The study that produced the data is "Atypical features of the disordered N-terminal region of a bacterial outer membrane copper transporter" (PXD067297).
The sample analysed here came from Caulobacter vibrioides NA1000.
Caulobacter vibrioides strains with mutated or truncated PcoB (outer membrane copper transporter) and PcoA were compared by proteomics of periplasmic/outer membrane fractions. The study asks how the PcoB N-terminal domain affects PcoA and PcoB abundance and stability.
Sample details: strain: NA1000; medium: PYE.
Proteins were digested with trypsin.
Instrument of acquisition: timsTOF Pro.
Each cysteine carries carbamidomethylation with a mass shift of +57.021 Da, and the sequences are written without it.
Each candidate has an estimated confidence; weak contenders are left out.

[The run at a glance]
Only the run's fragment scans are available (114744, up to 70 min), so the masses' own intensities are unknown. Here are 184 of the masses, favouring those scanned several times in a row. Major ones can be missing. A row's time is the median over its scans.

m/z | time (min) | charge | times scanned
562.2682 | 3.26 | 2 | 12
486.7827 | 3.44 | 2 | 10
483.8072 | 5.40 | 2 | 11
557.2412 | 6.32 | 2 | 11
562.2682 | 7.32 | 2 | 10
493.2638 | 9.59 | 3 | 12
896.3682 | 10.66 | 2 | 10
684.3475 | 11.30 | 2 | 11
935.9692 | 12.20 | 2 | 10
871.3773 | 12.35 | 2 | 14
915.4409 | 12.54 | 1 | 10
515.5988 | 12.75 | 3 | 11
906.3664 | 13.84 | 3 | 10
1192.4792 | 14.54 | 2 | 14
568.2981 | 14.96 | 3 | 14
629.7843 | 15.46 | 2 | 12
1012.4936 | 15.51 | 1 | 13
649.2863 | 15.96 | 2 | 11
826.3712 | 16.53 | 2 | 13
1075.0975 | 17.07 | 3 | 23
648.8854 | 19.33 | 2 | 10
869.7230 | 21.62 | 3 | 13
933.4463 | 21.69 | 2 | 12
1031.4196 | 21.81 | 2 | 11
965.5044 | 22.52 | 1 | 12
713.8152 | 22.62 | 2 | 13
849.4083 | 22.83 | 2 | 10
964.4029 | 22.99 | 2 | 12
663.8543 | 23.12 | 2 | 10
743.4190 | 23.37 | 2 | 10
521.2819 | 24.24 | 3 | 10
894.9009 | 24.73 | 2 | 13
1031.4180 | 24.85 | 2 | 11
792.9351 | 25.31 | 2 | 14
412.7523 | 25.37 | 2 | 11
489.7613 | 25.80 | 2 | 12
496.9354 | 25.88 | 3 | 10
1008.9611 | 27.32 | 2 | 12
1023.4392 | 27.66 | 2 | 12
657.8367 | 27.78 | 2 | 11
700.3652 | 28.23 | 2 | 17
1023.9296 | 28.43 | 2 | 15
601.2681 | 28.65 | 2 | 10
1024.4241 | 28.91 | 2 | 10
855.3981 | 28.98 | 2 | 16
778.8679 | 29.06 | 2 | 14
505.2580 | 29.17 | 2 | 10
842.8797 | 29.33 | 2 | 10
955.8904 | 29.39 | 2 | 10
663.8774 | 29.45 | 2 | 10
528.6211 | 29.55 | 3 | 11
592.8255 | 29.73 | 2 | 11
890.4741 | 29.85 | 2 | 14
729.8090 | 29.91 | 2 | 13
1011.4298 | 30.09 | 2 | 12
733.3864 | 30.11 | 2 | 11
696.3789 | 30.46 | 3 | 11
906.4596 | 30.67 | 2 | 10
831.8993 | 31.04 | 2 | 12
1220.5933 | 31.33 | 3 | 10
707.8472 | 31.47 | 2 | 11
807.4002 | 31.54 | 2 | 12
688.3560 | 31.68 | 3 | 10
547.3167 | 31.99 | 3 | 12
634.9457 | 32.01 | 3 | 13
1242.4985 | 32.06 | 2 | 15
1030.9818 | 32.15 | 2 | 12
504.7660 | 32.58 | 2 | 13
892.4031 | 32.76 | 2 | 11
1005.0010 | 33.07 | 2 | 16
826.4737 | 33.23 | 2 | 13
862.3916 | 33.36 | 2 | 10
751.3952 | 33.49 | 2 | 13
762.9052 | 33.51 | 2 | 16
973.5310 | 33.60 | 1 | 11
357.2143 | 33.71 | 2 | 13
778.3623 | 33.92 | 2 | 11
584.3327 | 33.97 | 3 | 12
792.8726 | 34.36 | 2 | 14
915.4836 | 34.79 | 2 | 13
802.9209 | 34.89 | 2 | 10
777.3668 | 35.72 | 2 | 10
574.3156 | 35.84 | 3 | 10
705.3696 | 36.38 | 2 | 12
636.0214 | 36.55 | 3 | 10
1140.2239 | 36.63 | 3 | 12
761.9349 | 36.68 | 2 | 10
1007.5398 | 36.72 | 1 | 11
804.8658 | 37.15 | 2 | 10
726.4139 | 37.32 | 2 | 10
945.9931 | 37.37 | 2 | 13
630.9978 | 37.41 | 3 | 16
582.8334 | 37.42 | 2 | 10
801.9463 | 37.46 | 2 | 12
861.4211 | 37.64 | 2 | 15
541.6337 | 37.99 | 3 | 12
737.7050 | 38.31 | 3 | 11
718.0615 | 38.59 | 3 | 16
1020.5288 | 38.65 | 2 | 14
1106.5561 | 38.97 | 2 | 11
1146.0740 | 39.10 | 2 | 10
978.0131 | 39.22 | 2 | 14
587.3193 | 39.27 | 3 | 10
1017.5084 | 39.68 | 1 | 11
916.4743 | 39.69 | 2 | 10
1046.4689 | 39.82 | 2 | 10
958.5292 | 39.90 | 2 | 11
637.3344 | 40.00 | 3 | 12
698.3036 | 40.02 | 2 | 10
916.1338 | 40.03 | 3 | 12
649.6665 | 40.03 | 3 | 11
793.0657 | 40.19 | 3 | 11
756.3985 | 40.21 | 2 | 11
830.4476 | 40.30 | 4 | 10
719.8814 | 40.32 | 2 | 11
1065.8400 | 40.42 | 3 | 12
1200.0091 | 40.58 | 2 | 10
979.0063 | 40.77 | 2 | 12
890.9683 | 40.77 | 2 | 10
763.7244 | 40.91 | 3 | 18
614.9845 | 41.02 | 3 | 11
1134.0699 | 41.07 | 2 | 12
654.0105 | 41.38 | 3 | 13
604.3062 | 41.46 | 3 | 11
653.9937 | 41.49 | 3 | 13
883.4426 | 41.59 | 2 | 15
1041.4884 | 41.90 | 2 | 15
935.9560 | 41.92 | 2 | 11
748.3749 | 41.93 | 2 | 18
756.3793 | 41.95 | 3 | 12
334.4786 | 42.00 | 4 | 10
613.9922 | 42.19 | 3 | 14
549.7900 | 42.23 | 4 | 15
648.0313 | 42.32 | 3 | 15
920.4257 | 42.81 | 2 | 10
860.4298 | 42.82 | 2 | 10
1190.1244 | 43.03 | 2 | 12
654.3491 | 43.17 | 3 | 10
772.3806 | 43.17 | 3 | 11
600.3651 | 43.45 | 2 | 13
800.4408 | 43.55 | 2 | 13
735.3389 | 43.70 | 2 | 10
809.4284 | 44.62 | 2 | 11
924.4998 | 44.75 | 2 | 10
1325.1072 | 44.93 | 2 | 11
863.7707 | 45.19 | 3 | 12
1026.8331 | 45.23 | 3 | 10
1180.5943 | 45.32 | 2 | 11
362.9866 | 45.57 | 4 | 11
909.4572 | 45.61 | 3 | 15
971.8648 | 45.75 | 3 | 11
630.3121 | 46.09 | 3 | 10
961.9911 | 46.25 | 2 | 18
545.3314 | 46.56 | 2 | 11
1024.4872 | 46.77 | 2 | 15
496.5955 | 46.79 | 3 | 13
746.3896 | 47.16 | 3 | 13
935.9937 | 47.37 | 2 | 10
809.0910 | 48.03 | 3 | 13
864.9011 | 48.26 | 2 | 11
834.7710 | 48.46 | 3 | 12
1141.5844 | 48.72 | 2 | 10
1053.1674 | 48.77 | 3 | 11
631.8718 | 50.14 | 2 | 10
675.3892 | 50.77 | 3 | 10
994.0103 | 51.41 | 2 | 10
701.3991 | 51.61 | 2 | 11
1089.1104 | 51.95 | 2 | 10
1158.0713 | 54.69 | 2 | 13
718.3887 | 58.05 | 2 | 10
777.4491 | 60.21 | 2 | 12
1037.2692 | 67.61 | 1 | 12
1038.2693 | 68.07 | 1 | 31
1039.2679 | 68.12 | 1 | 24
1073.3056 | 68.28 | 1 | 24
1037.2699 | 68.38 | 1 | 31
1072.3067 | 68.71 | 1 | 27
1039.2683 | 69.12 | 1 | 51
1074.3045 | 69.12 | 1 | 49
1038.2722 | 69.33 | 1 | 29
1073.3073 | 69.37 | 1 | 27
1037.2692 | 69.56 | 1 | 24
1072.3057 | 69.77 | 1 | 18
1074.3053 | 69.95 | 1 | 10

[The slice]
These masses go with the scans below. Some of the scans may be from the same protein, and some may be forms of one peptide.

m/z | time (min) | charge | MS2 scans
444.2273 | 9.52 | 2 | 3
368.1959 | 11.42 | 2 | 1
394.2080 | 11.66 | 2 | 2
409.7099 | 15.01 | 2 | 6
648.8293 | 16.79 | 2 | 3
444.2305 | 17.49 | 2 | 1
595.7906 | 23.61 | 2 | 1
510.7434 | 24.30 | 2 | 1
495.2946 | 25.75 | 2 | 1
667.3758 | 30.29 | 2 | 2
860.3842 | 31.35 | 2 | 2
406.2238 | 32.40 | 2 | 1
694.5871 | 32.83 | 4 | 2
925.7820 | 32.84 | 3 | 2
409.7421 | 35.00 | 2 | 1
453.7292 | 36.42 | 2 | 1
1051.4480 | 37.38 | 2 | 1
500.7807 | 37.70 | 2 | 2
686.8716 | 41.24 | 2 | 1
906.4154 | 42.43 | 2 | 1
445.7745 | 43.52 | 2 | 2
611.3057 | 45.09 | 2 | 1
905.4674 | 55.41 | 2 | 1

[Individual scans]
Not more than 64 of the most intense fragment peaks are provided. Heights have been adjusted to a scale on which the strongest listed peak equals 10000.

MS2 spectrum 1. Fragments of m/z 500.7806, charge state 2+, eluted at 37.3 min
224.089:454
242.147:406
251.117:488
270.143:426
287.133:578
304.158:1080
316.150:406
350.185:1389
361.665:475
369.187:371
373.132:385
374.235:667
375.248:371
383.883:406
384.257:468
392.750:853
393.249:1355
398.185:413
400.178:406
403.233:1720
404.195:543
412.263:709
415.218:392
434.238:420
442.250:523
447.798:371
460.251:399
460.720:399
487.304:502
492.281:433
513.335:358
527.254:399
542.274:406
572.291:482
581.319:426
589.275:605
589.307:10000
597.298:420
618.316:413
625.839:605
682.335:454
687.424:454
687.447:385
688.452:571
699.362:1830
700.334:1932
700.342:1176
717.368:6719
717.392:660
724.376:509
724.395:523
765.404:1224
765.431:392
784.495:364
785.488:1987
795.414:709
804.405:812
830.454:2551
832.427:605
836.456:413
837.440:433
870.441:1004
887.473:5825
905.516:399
Interpretation: LGLQWVER
Assignment confidence: 99%
Protein: Urease accessory protein UreH-like transmembrane domain-containing protein (CCNA_00322, A0A0H3C6I5)
Peak labels: {"y2-NH3": 287.133, "y2": 304.158, "y5-H2O²⁺": 350.185, "y3": 403.233, "b4": 412.263, "y4-NH3": 572.291, "b5-NH3": 581.319, "y4": 589.307, "y5-H2O": 699.362, "y5-NH3": 700.342, "y5": 717.368, "y6": 830.454, "y7-NH3": 870.441, "y7": 887.473}

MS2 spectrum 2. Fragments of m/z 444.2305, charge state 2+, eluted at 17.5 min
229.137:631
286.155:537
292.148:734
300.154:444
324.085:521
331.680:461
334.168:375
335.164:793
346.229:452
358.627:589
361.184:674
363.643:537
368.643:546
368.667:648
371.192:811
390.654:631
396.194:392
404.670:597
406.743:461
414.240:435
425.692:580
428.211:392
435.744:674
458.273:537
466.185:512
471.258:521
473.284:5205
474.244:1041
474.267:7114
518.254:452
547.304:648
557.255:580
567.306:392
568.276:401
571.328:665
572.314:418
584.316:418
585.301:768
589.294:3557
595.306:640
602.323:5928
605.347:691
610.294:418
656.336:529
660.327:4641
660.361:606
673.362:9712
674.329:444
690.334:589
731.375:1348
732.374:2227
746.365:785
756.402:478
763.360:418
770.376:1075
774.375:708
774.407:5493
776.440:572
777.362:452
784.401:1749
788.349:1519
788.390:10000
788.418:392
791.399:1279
Interpretation: VGAADLADR
Assignment confidence: 99%
Protein: FepC-type transporter protein (CCNA_01251, A0A0H3C7H8)
Peak labels: {"int(ADL)": 300.154, "y3": 361.184, "int(AADL)": 371.192, "y4": 474.267, "y5": 589.294, "y6": 660.327, "y7": 731.375, "y8-H2O": 770.376, "y8": 788.390}

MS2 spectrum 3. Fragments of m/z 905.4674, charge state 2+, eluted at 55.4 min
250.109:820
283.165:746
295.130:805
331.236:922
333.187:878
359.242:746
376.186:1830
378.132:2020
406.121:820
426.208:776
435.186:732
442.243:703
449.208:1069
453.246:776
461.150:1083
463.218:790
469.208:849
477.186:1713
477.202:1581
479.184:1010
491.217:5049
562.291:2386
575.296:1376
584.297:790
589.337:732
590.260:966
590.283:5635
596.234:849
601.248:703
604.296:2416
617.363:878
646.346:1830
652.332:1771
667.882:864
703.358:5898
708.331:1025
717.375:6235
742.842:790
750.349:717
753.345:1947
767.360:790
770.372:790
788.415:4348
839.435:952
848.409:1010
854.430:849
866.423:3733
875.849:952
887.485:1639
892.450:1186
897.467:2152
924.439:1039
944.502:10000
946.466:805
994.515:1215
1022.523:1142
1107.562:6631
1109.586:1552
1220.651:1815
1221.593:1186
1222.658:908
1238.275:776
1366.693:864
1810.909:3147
Interpretation: VDDFILYGVAAADEAIK
Assignment confidence: 99%
Protein: 3-oxoacyl-[acyl-carrier-protein] synthase 2 (CCNA_01750, A0A0H3CA77)
Peak labels: {"y3": 331.236, "int(DFI)": 376.186, "int(DDF)": 378.132, "b4": 477.202, "a5": 562.291, "y5": 575.296, "b5": 590.283, "y6": 646.346, "b6": 703.358, "y7": 717.375, "y8": 788.415, "b7-H2O": 848.409, "b7": 866.423, "y9": 887.485, "y10": 944.502, "b9": 1022.523, "y11": 1107.562, "y12": 1220.651}

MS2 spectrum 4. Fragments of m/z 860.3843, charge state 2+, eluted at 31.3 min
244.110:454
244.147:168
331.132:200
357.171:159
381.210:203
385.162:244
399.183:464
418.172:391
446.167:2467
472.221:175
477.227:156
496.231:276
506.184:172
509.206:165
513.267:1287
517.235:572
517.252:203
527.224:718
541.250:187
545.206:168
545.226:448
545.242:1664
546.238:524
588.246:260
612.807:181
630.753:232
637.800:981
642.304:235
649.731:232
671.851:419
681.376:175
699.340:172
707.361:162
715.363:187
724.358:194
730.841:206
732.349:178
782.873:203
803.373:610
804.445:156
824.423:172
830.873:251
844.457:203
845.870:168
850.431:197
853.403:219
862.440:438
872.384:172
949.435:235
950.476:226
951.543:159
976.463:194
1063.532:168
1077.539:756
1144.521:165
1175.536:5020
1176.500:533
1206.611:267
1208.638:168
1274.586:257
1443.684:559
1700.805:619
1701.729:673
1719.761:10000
Interpretation: DSGWVPETDEDKWR
Assignment confidence: 90%
Protein: 3-oxoacyl-[acyl-carrier-protein] synthase 2 (CCNA_01750, A0A0H3CA77)
Peak labels: {"a4": 418.172, "b4": 446.167, "b5-H2O": 527.224, "b5": 545.242, "y10²⁺": 637.800, "y5-H2O": 715.363, "y11²⁺": 730.841, "b8": 872.384, "y7": 949.435, "y9": 1175.536, "y10": 1274.586, "p": 1719.761}

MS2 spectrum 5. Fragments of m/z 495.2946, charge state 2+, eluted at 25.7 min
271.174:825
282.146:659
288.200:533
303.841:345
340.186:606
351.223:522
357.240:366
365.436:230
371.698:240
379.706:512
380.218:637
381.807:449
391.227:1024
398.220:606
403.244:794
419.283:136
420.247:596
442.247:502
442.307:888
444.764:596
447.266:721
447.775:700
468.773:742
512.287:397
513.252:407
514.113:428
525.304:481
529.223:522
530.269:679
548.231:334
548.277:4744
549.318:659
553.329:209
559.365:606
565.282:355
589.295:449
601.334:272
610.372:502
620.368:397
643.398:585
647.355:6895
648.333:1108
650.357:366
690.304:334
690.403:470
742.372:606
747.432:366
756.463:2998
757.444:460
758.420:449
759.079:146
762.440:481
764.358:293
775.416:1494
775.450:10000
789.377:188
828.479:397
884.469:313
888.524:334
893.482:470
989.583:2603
Interpretation: TLKVEMIR
Assignment confidence: 99%
Protein: Peptidase, M14 family (CCNA_00313, A0A0H3C5L8)
Peak labels: {"y2-NH3": 271.174, "y2": 288.200, "y6-NH3²⁺": 379.706, "b4": 442.307, "y7²⁺": 444.764, "y4-H2O": 530.269, "y4": 548.277, "b5-H2O": 553.329, "y5": 647.355, "y6-H2O": 757.444, "y6-NH3": 758.420, "y6": 775.450, "y7": 888.524}

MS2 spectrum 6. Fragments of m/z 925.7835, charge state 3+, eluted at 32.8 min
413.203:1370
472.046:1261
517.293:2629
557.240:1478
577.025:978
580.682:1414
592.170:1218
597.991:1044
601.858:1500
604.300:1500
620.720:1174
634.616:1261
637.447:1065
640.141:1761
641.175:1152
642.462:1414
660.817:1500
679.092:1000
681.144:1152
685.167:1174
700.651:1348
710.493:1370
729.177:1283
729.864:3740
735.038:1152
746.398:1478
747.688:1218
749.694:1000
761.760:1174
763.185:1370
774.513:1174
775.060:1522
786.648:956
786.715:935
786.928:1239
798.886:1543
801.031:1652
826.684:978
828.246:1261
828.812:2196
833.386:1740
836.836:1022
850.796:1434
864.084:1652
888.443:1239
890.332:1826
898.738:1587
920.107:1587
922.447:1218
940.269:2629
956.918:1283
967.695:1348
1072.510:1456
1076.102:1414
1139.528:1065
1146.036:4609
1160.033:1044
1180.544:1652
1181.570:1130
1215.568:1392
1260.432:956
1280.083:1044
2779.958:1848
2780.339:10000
Interpretation: DAGLKPSDINYVNAHGTSTMADGIEAK
Assignment confidence: 60%
Protein: 3-oxoacyl-[acyl-carrier-protein] synthase 2 (CCNA_01750, A0A0H3CA77), if the peptide is right
Peak labels: {"y5": 517.293, "b14²⁺": 729.864, "p-NH3³⁺": 920.107, "b21²⁺": 1072.510, "y22²⁺": 1146.036, "y12": 1180.544}

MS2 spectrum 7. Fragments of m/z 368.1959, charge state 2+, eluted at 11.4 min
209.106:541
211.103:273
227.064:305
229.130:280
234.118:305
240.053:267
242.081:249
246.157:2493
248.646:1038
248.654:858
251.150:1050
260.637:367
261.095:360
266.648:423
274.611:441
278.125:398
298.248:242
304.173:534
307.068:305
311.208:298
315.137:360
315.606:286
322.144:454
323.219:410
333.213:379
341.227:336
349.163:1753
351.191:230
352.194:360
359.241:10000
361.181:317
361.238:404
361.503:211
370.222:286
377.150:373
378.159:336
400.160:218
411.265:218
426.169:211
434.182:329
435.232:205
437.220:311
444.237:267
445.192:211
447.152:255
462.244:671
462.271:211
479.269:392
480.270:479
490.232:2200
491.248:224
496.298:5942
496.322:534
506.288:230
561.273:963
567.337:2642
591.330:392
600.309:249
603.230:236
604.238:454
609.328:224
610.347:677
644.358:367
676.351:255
Interpretation: AD[Dehydrated]AHLAR
Assignment confidence: 50%
Runners-up: AD[Dehydrated]HALAR, probability 15%
The order of two neighbouring residues is in doubt.
Peak labels (top candidate): {"y2-NH3": 229.130, "y2": 246.157, "y4²⁺": 248.654, "int(HL)": 251.150, "y3-H2O": 341.227, "a4": 349.163, "y3": 359.241, "b4": 377.150, "a5": 462.244, "y4-NH3": 479.269, "b5": 490.232, "y4": 496.298, "b6": 561.273, "y5": 567.337}

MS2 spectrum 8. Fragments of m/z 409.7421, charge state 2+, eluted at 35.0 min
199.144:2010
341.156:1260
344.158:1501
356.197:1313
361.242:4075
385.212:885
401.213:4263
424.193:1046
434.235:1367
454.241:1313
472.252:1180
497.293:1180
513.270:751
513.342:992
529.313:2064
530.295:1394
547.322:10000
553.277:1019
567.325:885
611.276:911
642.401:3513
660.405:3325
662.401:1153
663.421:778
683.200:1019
Interpretation: SALWTLK
Assignment confidence: 95%
Protein: FepC-type transporter protein (CCNA_01251, A0A0H3C7H8)
Peak labels: {"y3": 361.242, "int(ALWT)": 472.252, "y4-H2O": 529.313, "y4-NH3": 530.295, "y4": 547.322, "y5-H2O": 642.401, "y5": 660.405}

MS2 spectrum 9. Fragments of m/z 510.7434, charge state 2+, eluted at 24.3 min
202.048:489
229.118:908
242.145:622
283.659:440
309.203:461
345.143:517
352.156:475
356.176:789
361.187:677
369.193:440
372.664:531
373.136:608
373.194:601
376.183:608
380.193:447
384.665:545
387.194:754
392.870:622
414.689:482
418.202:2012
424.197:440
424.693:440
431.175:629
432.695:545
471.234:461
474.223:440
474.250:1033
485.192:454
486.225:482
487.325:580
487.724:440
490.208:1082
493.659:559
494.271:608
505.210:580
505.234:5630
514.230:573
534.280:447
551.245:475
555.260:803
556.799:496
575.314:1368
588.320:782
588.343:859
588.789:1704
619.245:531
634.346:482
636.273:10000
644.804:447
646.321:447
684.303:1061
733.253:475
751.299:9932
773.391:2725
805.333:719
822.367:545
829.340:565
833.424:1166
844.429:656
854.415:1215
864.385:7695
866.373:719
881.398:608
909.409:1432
Interpretation: GVLDMSGGER
Assignment confidence: 99%
Protein: FepC-type transporter protein (CCNA_01251, A0A0H3C7H8)
Peak labels: {"int(LD)": 229.118, "y4": 418.202, "y8²⁺": 432.695, "y5": 505.234, "y6-NH3": 619.245, "y6": 636.273, "y7": 751.299, "y8": 864.385}

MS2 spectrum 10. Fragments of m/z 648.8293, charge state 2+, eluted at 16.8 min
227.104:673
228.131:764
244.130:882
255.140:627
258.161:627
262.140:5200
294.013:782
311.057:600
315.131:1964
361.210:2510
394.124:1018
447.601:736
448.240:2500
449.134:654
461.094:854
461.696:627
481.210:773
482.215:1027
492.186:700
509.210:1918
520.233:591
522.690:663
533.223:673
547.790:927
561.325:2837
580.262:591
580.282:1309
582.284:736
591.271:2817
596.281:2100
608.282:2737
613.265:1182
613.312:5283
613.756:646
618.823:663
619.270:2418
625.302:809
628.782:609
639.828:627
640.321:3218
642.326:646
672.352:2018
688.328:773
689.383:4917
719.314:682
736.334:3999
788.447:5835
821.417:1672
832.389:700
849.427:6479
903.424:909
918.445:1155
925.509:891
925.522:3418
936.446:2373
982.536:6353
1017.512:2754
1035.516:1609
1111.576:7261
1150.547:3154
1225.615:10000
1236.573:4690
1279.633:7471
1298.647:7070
Interpretation: ANEGHVQISVDK
Assignment confidence: 99%
Protein: Peptidase, M14 family (CCNA_00313, A0A0H3C5L8)
Peak labels: {"y2-H2O": 244.130, "y2": 262.140, "b3": 315.131, "y3": 361.210, "y4": 448.240, "b5-NH3": 492.186, "b5": 509.210, "y5": 561.325, "a6": 580.282, "b6": 608.282, "y11²⁺": 613.312, "p-H2O²⁺": 639.828, "p-NH3²⁺": 640.321, "y6-NH3": 672.352, "y6": 689.383, "b7-NH3": 719.314, "b7": 736.334, "y7": 788.447, "b8-NH3": 832.389, "b8": 849.427, "b9-H2O": 918.445, "y8": 925.509, "b9": 936.446, "y9": 982.536, "b10-H2O": 1017.512, "b10": 1035.516, "y10": 1111.576, "b11": 1150.547, "y11": 1225.615}

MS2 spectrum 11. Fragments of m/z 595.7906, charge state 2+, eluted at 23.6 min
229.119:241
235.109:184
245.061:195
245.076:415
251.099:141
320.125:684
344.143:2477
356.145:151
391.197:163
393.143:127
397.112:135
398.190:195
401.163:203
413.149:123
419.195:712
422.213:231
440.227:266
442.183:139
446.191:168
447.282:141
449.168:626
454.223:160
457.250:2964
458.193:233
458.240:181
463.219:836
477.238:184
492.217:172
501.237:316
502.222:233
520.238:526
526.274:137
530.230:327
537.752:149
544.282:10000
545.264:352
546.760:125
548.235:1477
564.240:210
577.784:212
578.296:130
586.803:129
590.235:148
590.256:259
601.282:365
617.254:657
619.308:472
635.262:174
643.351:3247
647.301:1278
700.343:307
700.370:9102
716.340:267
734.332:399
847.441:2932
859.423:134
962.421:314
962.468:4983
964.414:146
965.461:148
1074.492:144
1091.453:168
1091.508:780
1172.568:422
Interpretation: VEDFGVSPQGR
Assignment confidence: 99%
Protein: Peptidase, M14 family (CCNA_00313, A0A0H3C5L8)
Peak labels: {"b2": 229.119, "int(ED)": 245.076, "int(DFG)": 320.125, "b3": 344.143, "int(FGVS)": 391.197, "y4-NH3": 440.227, "int(EDFG)": 449.168, "y4": 457.250, "a5": 520.238, "y5-H2O": 526.274, "b5-H2O": 530.230, "y10-NH3²⁺": 537.752, "y5": 544.282, "b5": 548.235, "a6": 619.308, "y6": 643.351, "b6": 647.301, "y7": 700.370, "b7": 734.332, "y8": 847.441, "y9": 962.468, "y10-NH3": 1074.492, "y10": 1091.508}

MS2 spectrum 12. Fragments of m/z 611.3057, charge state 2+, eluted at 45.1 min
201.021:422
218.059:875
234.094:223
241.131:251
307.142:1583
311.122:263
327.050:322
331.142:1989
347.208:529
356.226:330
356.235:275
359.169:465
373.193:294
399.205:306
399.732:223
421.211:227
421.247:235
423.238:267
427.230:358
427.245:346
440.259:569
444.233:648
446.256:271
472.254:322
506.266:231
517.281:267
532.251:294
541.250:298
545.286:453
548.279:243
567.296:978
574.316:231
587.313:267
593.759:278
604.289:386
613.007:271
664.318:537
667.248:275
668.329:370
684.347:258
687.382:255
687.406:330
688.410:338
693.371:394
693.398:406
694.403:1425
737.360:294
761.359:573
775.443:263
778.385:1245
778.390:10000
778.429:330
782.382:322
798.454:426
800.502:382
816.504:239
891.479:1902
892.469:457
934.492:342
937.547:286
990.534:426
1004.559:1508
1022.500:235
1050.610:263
Interpretation: GCLLPNFLCK
Assignment confidence: 99%
Protein: DUF2147 domain-containing protein (CCNA_01708, A0A0H3C8S4)
Peak labels: {"b2": 218.059, "y2": 307.142, "b3": 331.142, "int(PNF)": 359.169, "int(LPNF)": 472.254, "y4": 567.296, "y5-NH3": 664.318, "y6-NH3": 761.359, "y6": 778.390, "y7": 891.479, "y8": 1004.559}

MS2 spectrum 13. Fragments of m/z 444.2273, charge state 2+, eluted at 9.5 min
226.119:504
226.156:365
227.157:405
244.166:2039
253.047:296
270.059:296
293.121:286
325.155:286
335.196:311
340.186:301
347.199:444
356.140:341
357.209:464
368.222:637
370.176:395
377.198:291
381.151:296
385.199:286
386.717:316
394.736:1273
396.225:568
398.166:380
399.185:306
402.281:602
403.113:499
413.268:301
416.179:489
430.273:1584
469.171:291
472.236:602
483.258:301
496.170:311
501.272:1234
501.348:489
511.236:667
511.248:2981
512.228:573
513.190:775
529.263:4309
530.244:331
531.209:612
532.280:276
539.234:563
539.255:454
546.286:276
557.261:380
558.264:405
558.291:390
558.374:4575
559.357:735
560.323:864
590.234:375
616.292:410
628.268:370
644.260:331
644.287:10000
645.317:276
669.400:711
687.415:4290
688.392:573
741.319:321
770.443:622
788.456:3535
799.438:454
Interpretation: DGDKLDPK
Assignment confidence: 90%
Protein: Peptidase, M14 family (CCNA_00313, A0A0H3C5L8)
Peak labels: {"y2-H2O": 226.156, "y2": 244.166, "y7²⁺": 386.717, "b4-H2O": 398.166, "b4": 416.179, "b5-H2O": 511.248, "b5": 529.263, "a6": 616.292, "b6": 644.287}

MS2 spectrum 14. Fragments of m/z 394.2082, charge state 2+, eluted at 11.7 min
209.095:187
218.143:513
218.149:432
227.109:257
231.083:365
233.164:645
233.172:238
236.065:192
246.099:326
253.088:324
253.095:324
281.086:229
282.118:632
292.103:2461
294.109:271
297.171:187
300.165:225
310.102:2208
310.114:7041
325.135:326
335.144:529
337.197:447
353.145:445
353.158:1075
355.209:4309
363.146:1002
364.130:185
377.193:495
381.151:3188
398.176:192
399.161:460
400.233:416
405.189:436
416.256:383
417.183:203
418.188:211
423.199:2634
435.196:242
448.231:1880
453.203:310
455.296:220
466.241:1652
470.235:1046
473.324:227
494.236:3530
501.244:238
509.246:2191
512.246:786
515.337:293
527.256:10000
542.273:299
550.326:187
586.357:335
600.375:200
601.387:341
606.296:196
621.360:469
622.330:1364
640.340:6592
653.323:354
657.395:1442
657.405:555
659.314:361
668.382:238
Interpretation: FLGDHAK
Assignment confidence: 99%
Protein: 3-oxoacyl-[acyl-carrier-protein] synthase 2 (CCNA_01750, A0A0H3CA77)
Peak labels: {"y2": 218.149, "y4-NH3²⁺": 227.109, "a2": 233.164, "int(GDH)": 310.114, "y3-H2O": 337.197, "y3": 355.209, "int(GDHA)": 381.151, "int(LGDH)": 423.199, "y4": 470.235, "y5-H2O": 509.246, "y5": 527.256, "y6-H2O": 622.330, "y6": 640.340}

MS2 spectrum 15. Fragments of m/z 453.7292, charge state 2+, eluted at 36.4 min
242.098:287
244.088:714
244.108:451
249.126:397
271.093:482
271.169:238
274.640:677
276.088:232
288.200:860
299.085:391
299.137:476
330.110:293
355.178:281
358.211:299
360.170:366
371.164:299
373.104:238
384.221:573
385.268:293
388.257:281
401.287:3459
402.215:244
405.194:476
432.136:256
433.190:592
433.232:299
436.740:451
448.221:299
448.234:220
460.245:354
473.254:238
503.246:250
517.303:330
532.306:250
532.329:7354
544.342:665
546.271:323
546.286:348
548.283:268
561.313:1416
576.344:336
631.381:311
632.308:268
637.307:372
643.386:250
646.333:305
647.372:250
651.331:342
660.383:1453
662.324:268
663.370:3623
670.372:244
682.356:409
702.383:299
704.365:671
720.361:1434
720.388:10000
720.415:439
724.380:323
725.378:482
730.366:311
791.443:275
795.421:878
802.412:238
Interpretation: DAGMMLLR
Assignment confidence: 99%
Protein: Peptidase, M14 family (CCNA_00313, A0A0H3C5L8)
Peak labels: {"b3": 244.088, "y2": 288.200, "y3": 401.287, "int(GMML)": 433.190, "y4": 532.329, "y5-NH3": 646.333, "y5": 663.370, "y6": 720.388}

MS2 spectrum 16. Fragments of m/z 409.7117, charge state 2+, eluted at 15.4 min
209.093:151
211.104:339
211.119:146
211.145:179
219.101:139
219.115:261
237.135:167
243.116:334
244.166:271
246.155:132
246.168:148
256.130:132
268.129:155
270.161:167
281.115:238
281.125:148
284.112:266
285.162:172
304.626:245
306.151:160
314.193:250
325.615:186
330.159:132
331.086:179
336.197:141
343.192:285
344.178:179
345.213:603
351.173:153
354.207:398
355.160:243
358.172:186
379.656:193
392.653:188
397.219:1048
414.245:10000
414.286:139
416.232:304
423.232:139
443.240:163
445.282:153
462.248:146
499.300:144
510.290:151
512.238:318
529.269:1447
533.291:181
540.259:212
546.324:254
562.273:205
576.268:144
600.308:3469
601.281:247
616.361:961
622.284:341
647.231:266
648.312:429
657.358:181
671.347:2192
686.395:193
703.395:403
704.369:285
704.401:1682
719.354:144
Interpretation: FAADPAAR
Assignment confidence: 99%
Protein: Peptidase, M14 family (CCNA_00313, A0A0H3C5L8)
Peak labels: {"b2": 219.115, "y2": 246.155, "int(AADP)": 355.160, "y4-NH3": 397.219, "y4": 414.245, "y5-NH3": 512.238, "y5": 529.269, "y6": 600.308, "y7": 671.347}

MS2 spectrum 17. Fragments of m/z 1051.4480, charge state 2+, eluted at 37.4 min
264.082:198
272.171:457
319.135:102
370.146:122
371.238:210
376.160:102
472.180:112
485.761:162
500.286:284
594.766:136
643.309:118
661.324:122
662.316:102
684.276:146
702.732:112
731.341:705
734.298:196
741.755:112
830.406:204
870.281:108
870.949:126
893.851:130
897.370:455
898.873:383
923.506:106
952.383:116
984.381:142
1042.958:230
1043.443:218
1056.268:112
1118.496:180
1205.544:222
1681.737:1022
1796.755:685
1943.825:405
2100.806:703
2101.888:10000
Interpretation: SAFDPTDYSCQVACEVPR
Assignment confidence: 99%
Protein: 3-oxoacyl-[acyl-carrier-protein] synthase 2 (CCNA_01750, A0A0H3CA77)
Peak labels: {"y2": 272.171, "y3": 371.238, "y4": 500.286, "y10-NH3²⁺": 594.766, "y6": 731.341, "b7": 734.298, "y7": 830.406, "b8": 897.370, "y15²⁺": 898.873, "b9": 984.381, "p-NH3²⁺": 1042.958, "y9": 1118.496, "y10": 1205.544, "y14": 1681.737, "y15": 1796.755, "y16": 1943.825, "p": 2101.888}

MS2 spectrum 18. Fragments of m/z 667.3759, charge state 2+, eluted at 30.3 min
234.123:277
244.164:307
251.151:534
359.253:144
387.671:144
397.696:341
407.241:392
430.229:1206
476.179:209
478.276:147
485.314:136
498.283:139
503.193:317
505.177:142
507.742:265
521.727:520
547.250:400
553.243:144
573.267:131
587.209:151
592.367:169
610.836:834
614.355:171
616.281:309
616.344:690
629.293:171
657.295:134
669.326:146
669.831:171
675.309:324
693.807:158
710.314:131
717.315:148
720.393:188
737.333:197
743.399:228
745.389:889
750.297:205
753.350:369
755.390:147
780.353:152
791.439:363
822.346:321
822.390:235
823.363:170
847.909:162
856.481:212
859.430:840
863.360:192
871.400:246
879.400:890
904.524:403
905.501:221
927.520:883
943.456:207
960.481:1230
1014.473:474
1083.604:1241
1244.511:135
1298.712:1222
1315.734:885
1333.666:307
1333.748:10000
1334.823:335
Interpretation: LHGVALEALPADK
Assignment confidence: 99%
Protein: Peptidase, M14 family (CCNA_00313, A0A0H3C5L8)
Peak labels: {"b2": 251.151, "b4": 407.241, "y4": 430.229, "b5": 478.276, "y12²⁺": 610.836, "y6": 614.355, "b7": 720.393, "y7": 743.399, "b8": 791.439, "y8": 856.481, "b9": 904.524, "y9": 927.520, "y11": 1083.604, "p": 1333.748}
Probably mixed in: AAM[Oxidation]KEQFGYTNEMQIPK (3+), giving y2 244.164, b6 675.309, y6 745.389, y7 859.430, b8 879.400, y8 960.481

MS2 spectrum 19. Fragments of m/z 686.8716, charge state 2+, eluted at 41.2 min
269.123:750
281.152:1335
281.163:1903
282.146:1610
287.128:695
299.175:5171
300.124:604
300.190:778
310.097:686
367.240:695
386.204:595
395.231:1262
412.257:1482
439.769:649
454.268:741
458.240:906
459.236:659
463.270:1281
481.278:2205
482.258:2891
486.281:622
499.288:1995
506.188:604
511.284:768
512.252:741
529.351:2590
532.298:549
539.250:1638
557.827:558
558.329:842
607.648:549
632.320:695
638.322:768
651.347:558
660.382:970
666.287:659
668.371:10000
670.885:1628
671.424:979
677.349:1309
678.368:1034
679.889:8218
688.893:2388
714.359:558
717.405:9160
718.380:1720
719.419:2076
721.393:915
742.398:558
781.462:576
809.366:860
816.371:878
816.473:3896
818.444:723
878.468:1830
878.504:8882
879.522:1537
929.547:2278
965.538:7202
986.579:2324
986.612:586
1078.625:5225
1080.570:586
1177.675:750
Interpretation: GSNQGLVGMQLLR
Assignment confidence: 99%
Protein: DUF2147 domain-containing protein (CCNA_01708, A0A0H3C8S4)
Peak labels: {"y4": 529.351, "b6-H2O": 539.250, "y10²⁺": 557.827, "b7-H2O": 638.322, "y5": 660.382, "p-NH3²⁺": 678.368, "y6": 717.405, "y7": 816.473, "y8": 929.547, "y9": 986.579}

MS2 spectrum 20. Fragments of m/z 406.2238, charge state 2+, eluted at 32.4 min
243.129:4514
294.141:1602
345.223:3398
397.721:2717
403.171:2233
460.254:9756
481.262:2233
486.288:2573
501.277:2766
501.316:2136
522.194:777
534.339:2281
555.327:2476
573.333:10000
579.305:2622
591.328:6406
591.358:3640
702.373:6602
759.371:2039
Interpretation: GYGFVIR
Assignment confidence: 75%
Protein: Cold shock protein cspD (cspD, A0A0H3C7D5), if the peptide is right
Peak labels: {"p-NH3²⁺": 397.721, "y4": 534.339, "y5": 591.358}

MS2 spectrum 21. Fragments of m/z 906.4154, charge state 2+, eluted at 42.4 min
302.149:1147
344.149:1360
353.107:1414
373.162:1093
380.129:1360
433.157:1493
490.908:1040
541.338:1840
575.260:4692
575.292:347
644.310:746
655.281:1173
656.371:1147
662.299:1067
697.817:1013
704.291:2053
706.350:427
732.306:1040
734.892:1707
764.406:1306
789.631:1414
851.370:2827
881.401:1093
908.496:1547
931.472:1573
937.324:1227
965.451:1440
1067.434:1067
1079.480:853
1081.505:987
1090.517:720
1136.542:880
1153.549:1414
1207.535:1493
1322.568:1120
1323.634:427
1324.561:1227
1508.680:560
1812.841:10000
Interpretation: FATVADQDLFEPGDMR
Assignment confidence: 90%
Protein: tRNA 5-methylaminomethyl-2-thiouridine biosynthesis bifunctional protein MnmC (mnmC, Q9AA58)
Peak labels: {"b3-H2O": 302.149, "y5": 575.260, "y7": 851.370, "y9": 1079.480, "b10-H2O": 1090.517, "y10": 1207.535, "y11": 1322.568}

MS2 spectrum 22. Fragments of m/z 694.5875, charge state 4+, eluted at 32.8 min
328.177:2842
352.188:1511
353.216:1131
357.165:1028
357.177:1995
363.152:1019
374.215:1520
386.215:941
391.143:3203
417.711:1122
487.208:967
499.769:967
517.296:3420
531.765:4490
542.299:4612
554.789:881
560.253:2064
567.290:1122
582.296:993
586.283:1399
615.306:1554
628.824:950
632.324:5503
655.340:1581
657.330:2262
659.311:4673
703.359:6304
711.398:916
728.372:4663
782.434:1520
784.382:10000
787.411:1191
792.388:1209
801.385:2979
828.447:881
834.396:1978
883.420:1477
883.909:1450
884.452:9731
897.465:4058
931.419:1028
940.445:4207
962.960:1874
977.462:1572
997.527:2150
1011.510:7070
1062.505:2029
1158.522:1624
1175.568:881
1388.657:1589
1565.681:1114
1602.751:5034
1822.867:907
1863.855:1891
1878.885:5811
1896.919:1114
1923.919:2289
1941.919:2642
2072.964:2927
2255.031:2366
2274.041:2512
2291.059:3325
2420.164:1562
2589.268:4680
Interpretation: DAGLKPSDINYVNAHGTSTMADGIEAK
Assignment confidence: 99%
Protein: 3-oxoacyl-[acyl-carrier-protein] synthase 2 (CCNA_01750, A0A0H3CA77)
Peak labels: {"y7²⁺": 352.188, "b4": 357.177, "y8²⁺": 417.711, "y5": 517.296, "y6-NH3": 615.306, "y6": 632.324, "y13²⁺": 659.311, "y7": 703.359, "b8": 784.382, "y16-H2O²⁺": 792.388, "y16²⁺": 801.385, "y8": 834.396, "b9": 897.465, "y18-NH3²⁺": 931.419, "b19-NH3²⁺": 962.960, "b10": 1011.510, "b23²⁺": 1158.522, "y14": 1388.657, "b18-H2O": 1822.867, "y18": 1878.885, "b19-H2O": 1923.919, "b19": 1941.919, "b20": 2072.964, "y22-NH3": 2274.041, "y22": 2291.059, "y25": 2589.268}

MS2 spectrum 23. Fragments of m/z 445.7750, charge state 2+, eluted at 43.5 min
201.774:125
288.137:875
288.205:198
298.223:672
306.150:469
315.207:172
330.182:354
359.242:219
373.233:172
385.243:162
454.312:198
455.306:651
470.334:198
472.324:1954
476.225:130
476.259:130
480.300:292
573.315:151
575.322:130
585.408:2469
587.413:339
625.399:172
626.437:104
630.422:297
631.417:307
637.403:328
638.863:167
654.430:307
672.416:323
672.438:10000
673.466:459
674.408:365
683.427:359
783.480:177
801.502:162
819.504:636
Interpretation: AFSILAIR
Assignment confidence: 99%
Protein: 3-oxoacyl-[acyl-carrier-protein] synthase 2 (CCNA_01750, A0A0H3CA77)
Peak labels: {"b3-H2O": 288.137, "y2": 288.205, "b3": 306.150, "y3": 359.242, "int(SILA)": 385.243, "y4-H2O": 454.312, "y4-NH3": 455.306, "y4": 472.324, "y5": 585.408, "y6-H2O": 654.430, "y6": 672.438, "y7-H2O": 801.502, "y7": 819.504}

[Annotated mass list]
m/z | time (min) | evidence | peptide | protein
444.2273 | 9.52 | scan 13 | DGDKLDPK | Peptidase, M14 family (A0A0H3C5L8)
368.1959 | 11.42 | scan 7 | AD[Dehydrated]AHLAR (uncertain) | -
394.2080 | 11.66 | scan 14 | FLGDHAK | 3-oxoacyl-[acyl-carrier-protein] synthase 2 (A0A0H3CA77)
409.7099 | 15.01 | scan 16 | FAADPAAR | Peptidase, M14 family (A0A0H3C5L8)
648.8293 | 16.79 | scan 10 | ANEGHVQISVDK | Peptidase, M14 family (A0A0H3C5L8)
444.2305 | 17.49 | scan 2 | VGAADLADR | FepC-type transporter protein (A0A0H3C7H8)
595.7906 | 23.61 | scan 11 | VEDFGVSPQGR | Peptidase, M14 family (A0A0H3C5L8)
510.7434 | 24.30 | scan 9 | GVLDMSGGER | FepC-type transporter protein (A0A0H3C7H8)
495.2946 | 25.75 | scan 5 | TLKVEMIR | Peptidase, M14 family (A0A0H3C5L8)
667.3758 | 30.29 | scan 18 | LHGVALEALPADK | Peptidase, M14 family (A0A0H3C5L8)
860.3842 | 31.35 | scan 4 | DSGWVPETDEDKWR | 3-oxoacyl-[acyl-carrier-protein] synthase 2 (A0A0H3CA77)
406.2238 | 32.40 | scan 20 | GYGFVIR (uncertain) | cspD, if the peptide is right
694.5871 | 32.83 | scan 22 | DAGLKPSDINYVNAHGTSTMADGIEAK | 3-oxoacyl-[acyl-carrier-protein] synthase 2 (A0A0H3CA77)
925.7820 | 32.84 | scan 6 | DAGLKPSDINYVNAHGTSTMADGIEAK (uncertain) | 3-oxoacyl-[acyl-carrier-protein] synthase 2 (A0A0H3CA77), if the peptide is right
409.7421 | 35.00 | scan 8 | SALWTLK | FepC-type transporter protein (A0A0H3C7H8)
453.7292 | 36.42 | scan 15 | DAGMMLLR | Peptidase, M14 family (A0A0H3C5L8)
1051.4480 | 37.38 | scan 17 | SAFDPTDYSCQVACEVPR | 3-oxoacyl-[acyl-carrier-protein] synthase 2 (A0A0H3CA77)
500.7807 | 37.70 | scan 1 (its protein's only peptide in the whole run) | LGLQWVER | Urease accessory protein UreH-like transmembrane domain-containing protein (A0A0H3C6I5) (rests on one peptide)
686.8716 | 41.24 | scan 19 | GSNQGLVGMQLLR | DUF2147 domain-containing protein (A0A0H3C8S4)
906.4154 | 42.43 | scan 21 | FATVADQDLFEPGDMR | mnmC
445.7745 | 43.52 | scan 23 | AFSILAIR | 3-oxoacyl-[acyl-carrier-protein] synthase 2 (A0A0H3CA77)
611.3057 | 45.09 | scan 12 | GCLLPNFLCK | DUF2147 domain-containing protein (A0A0H3C8S4)
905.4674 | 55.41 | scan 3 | VDDFILYGVAAADEAIK | 3-oxoacyl-[acyl-carrier-protein] synthase 2 (A0A0H3CA77)

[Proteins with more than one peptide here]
- Scans 2, 8 and 9: 3 peptides of FepC-type transporter protein (CCNA_01251, A0A0H3C7H8). These scans cover residues 2-8 and 122-140 of its 252 residues.
- Scans 3, 4, 14, 17, 22 and 23: 6 peptides of 3-oxoacyl-[acyl-carrier-protein] synthase 2 (CCNA_01750, A0A0H3CA77). These scans cover residues 37-54, 83-113, 304-330, 335-341 and 365-372 of its 426 residues. Scan 6 may belong here too.
- Scans 5, 10, 11, 13, 15, 16 and 18: 7 peptides of Peptidase, M14 family (CCNA_00313, A0A0H3C5L8). These scans cover residues 90-100, 110-117, 136-143, 447-467, 477-488 and 576-583 of its 609 residues.
- Scans 12 and 19: 2 peptides of DUF2147 domain-containing protein (CCNA_01708, A0A0H3C8S4). These scans cover residues 106-118 and 157-166 of its 183 residues.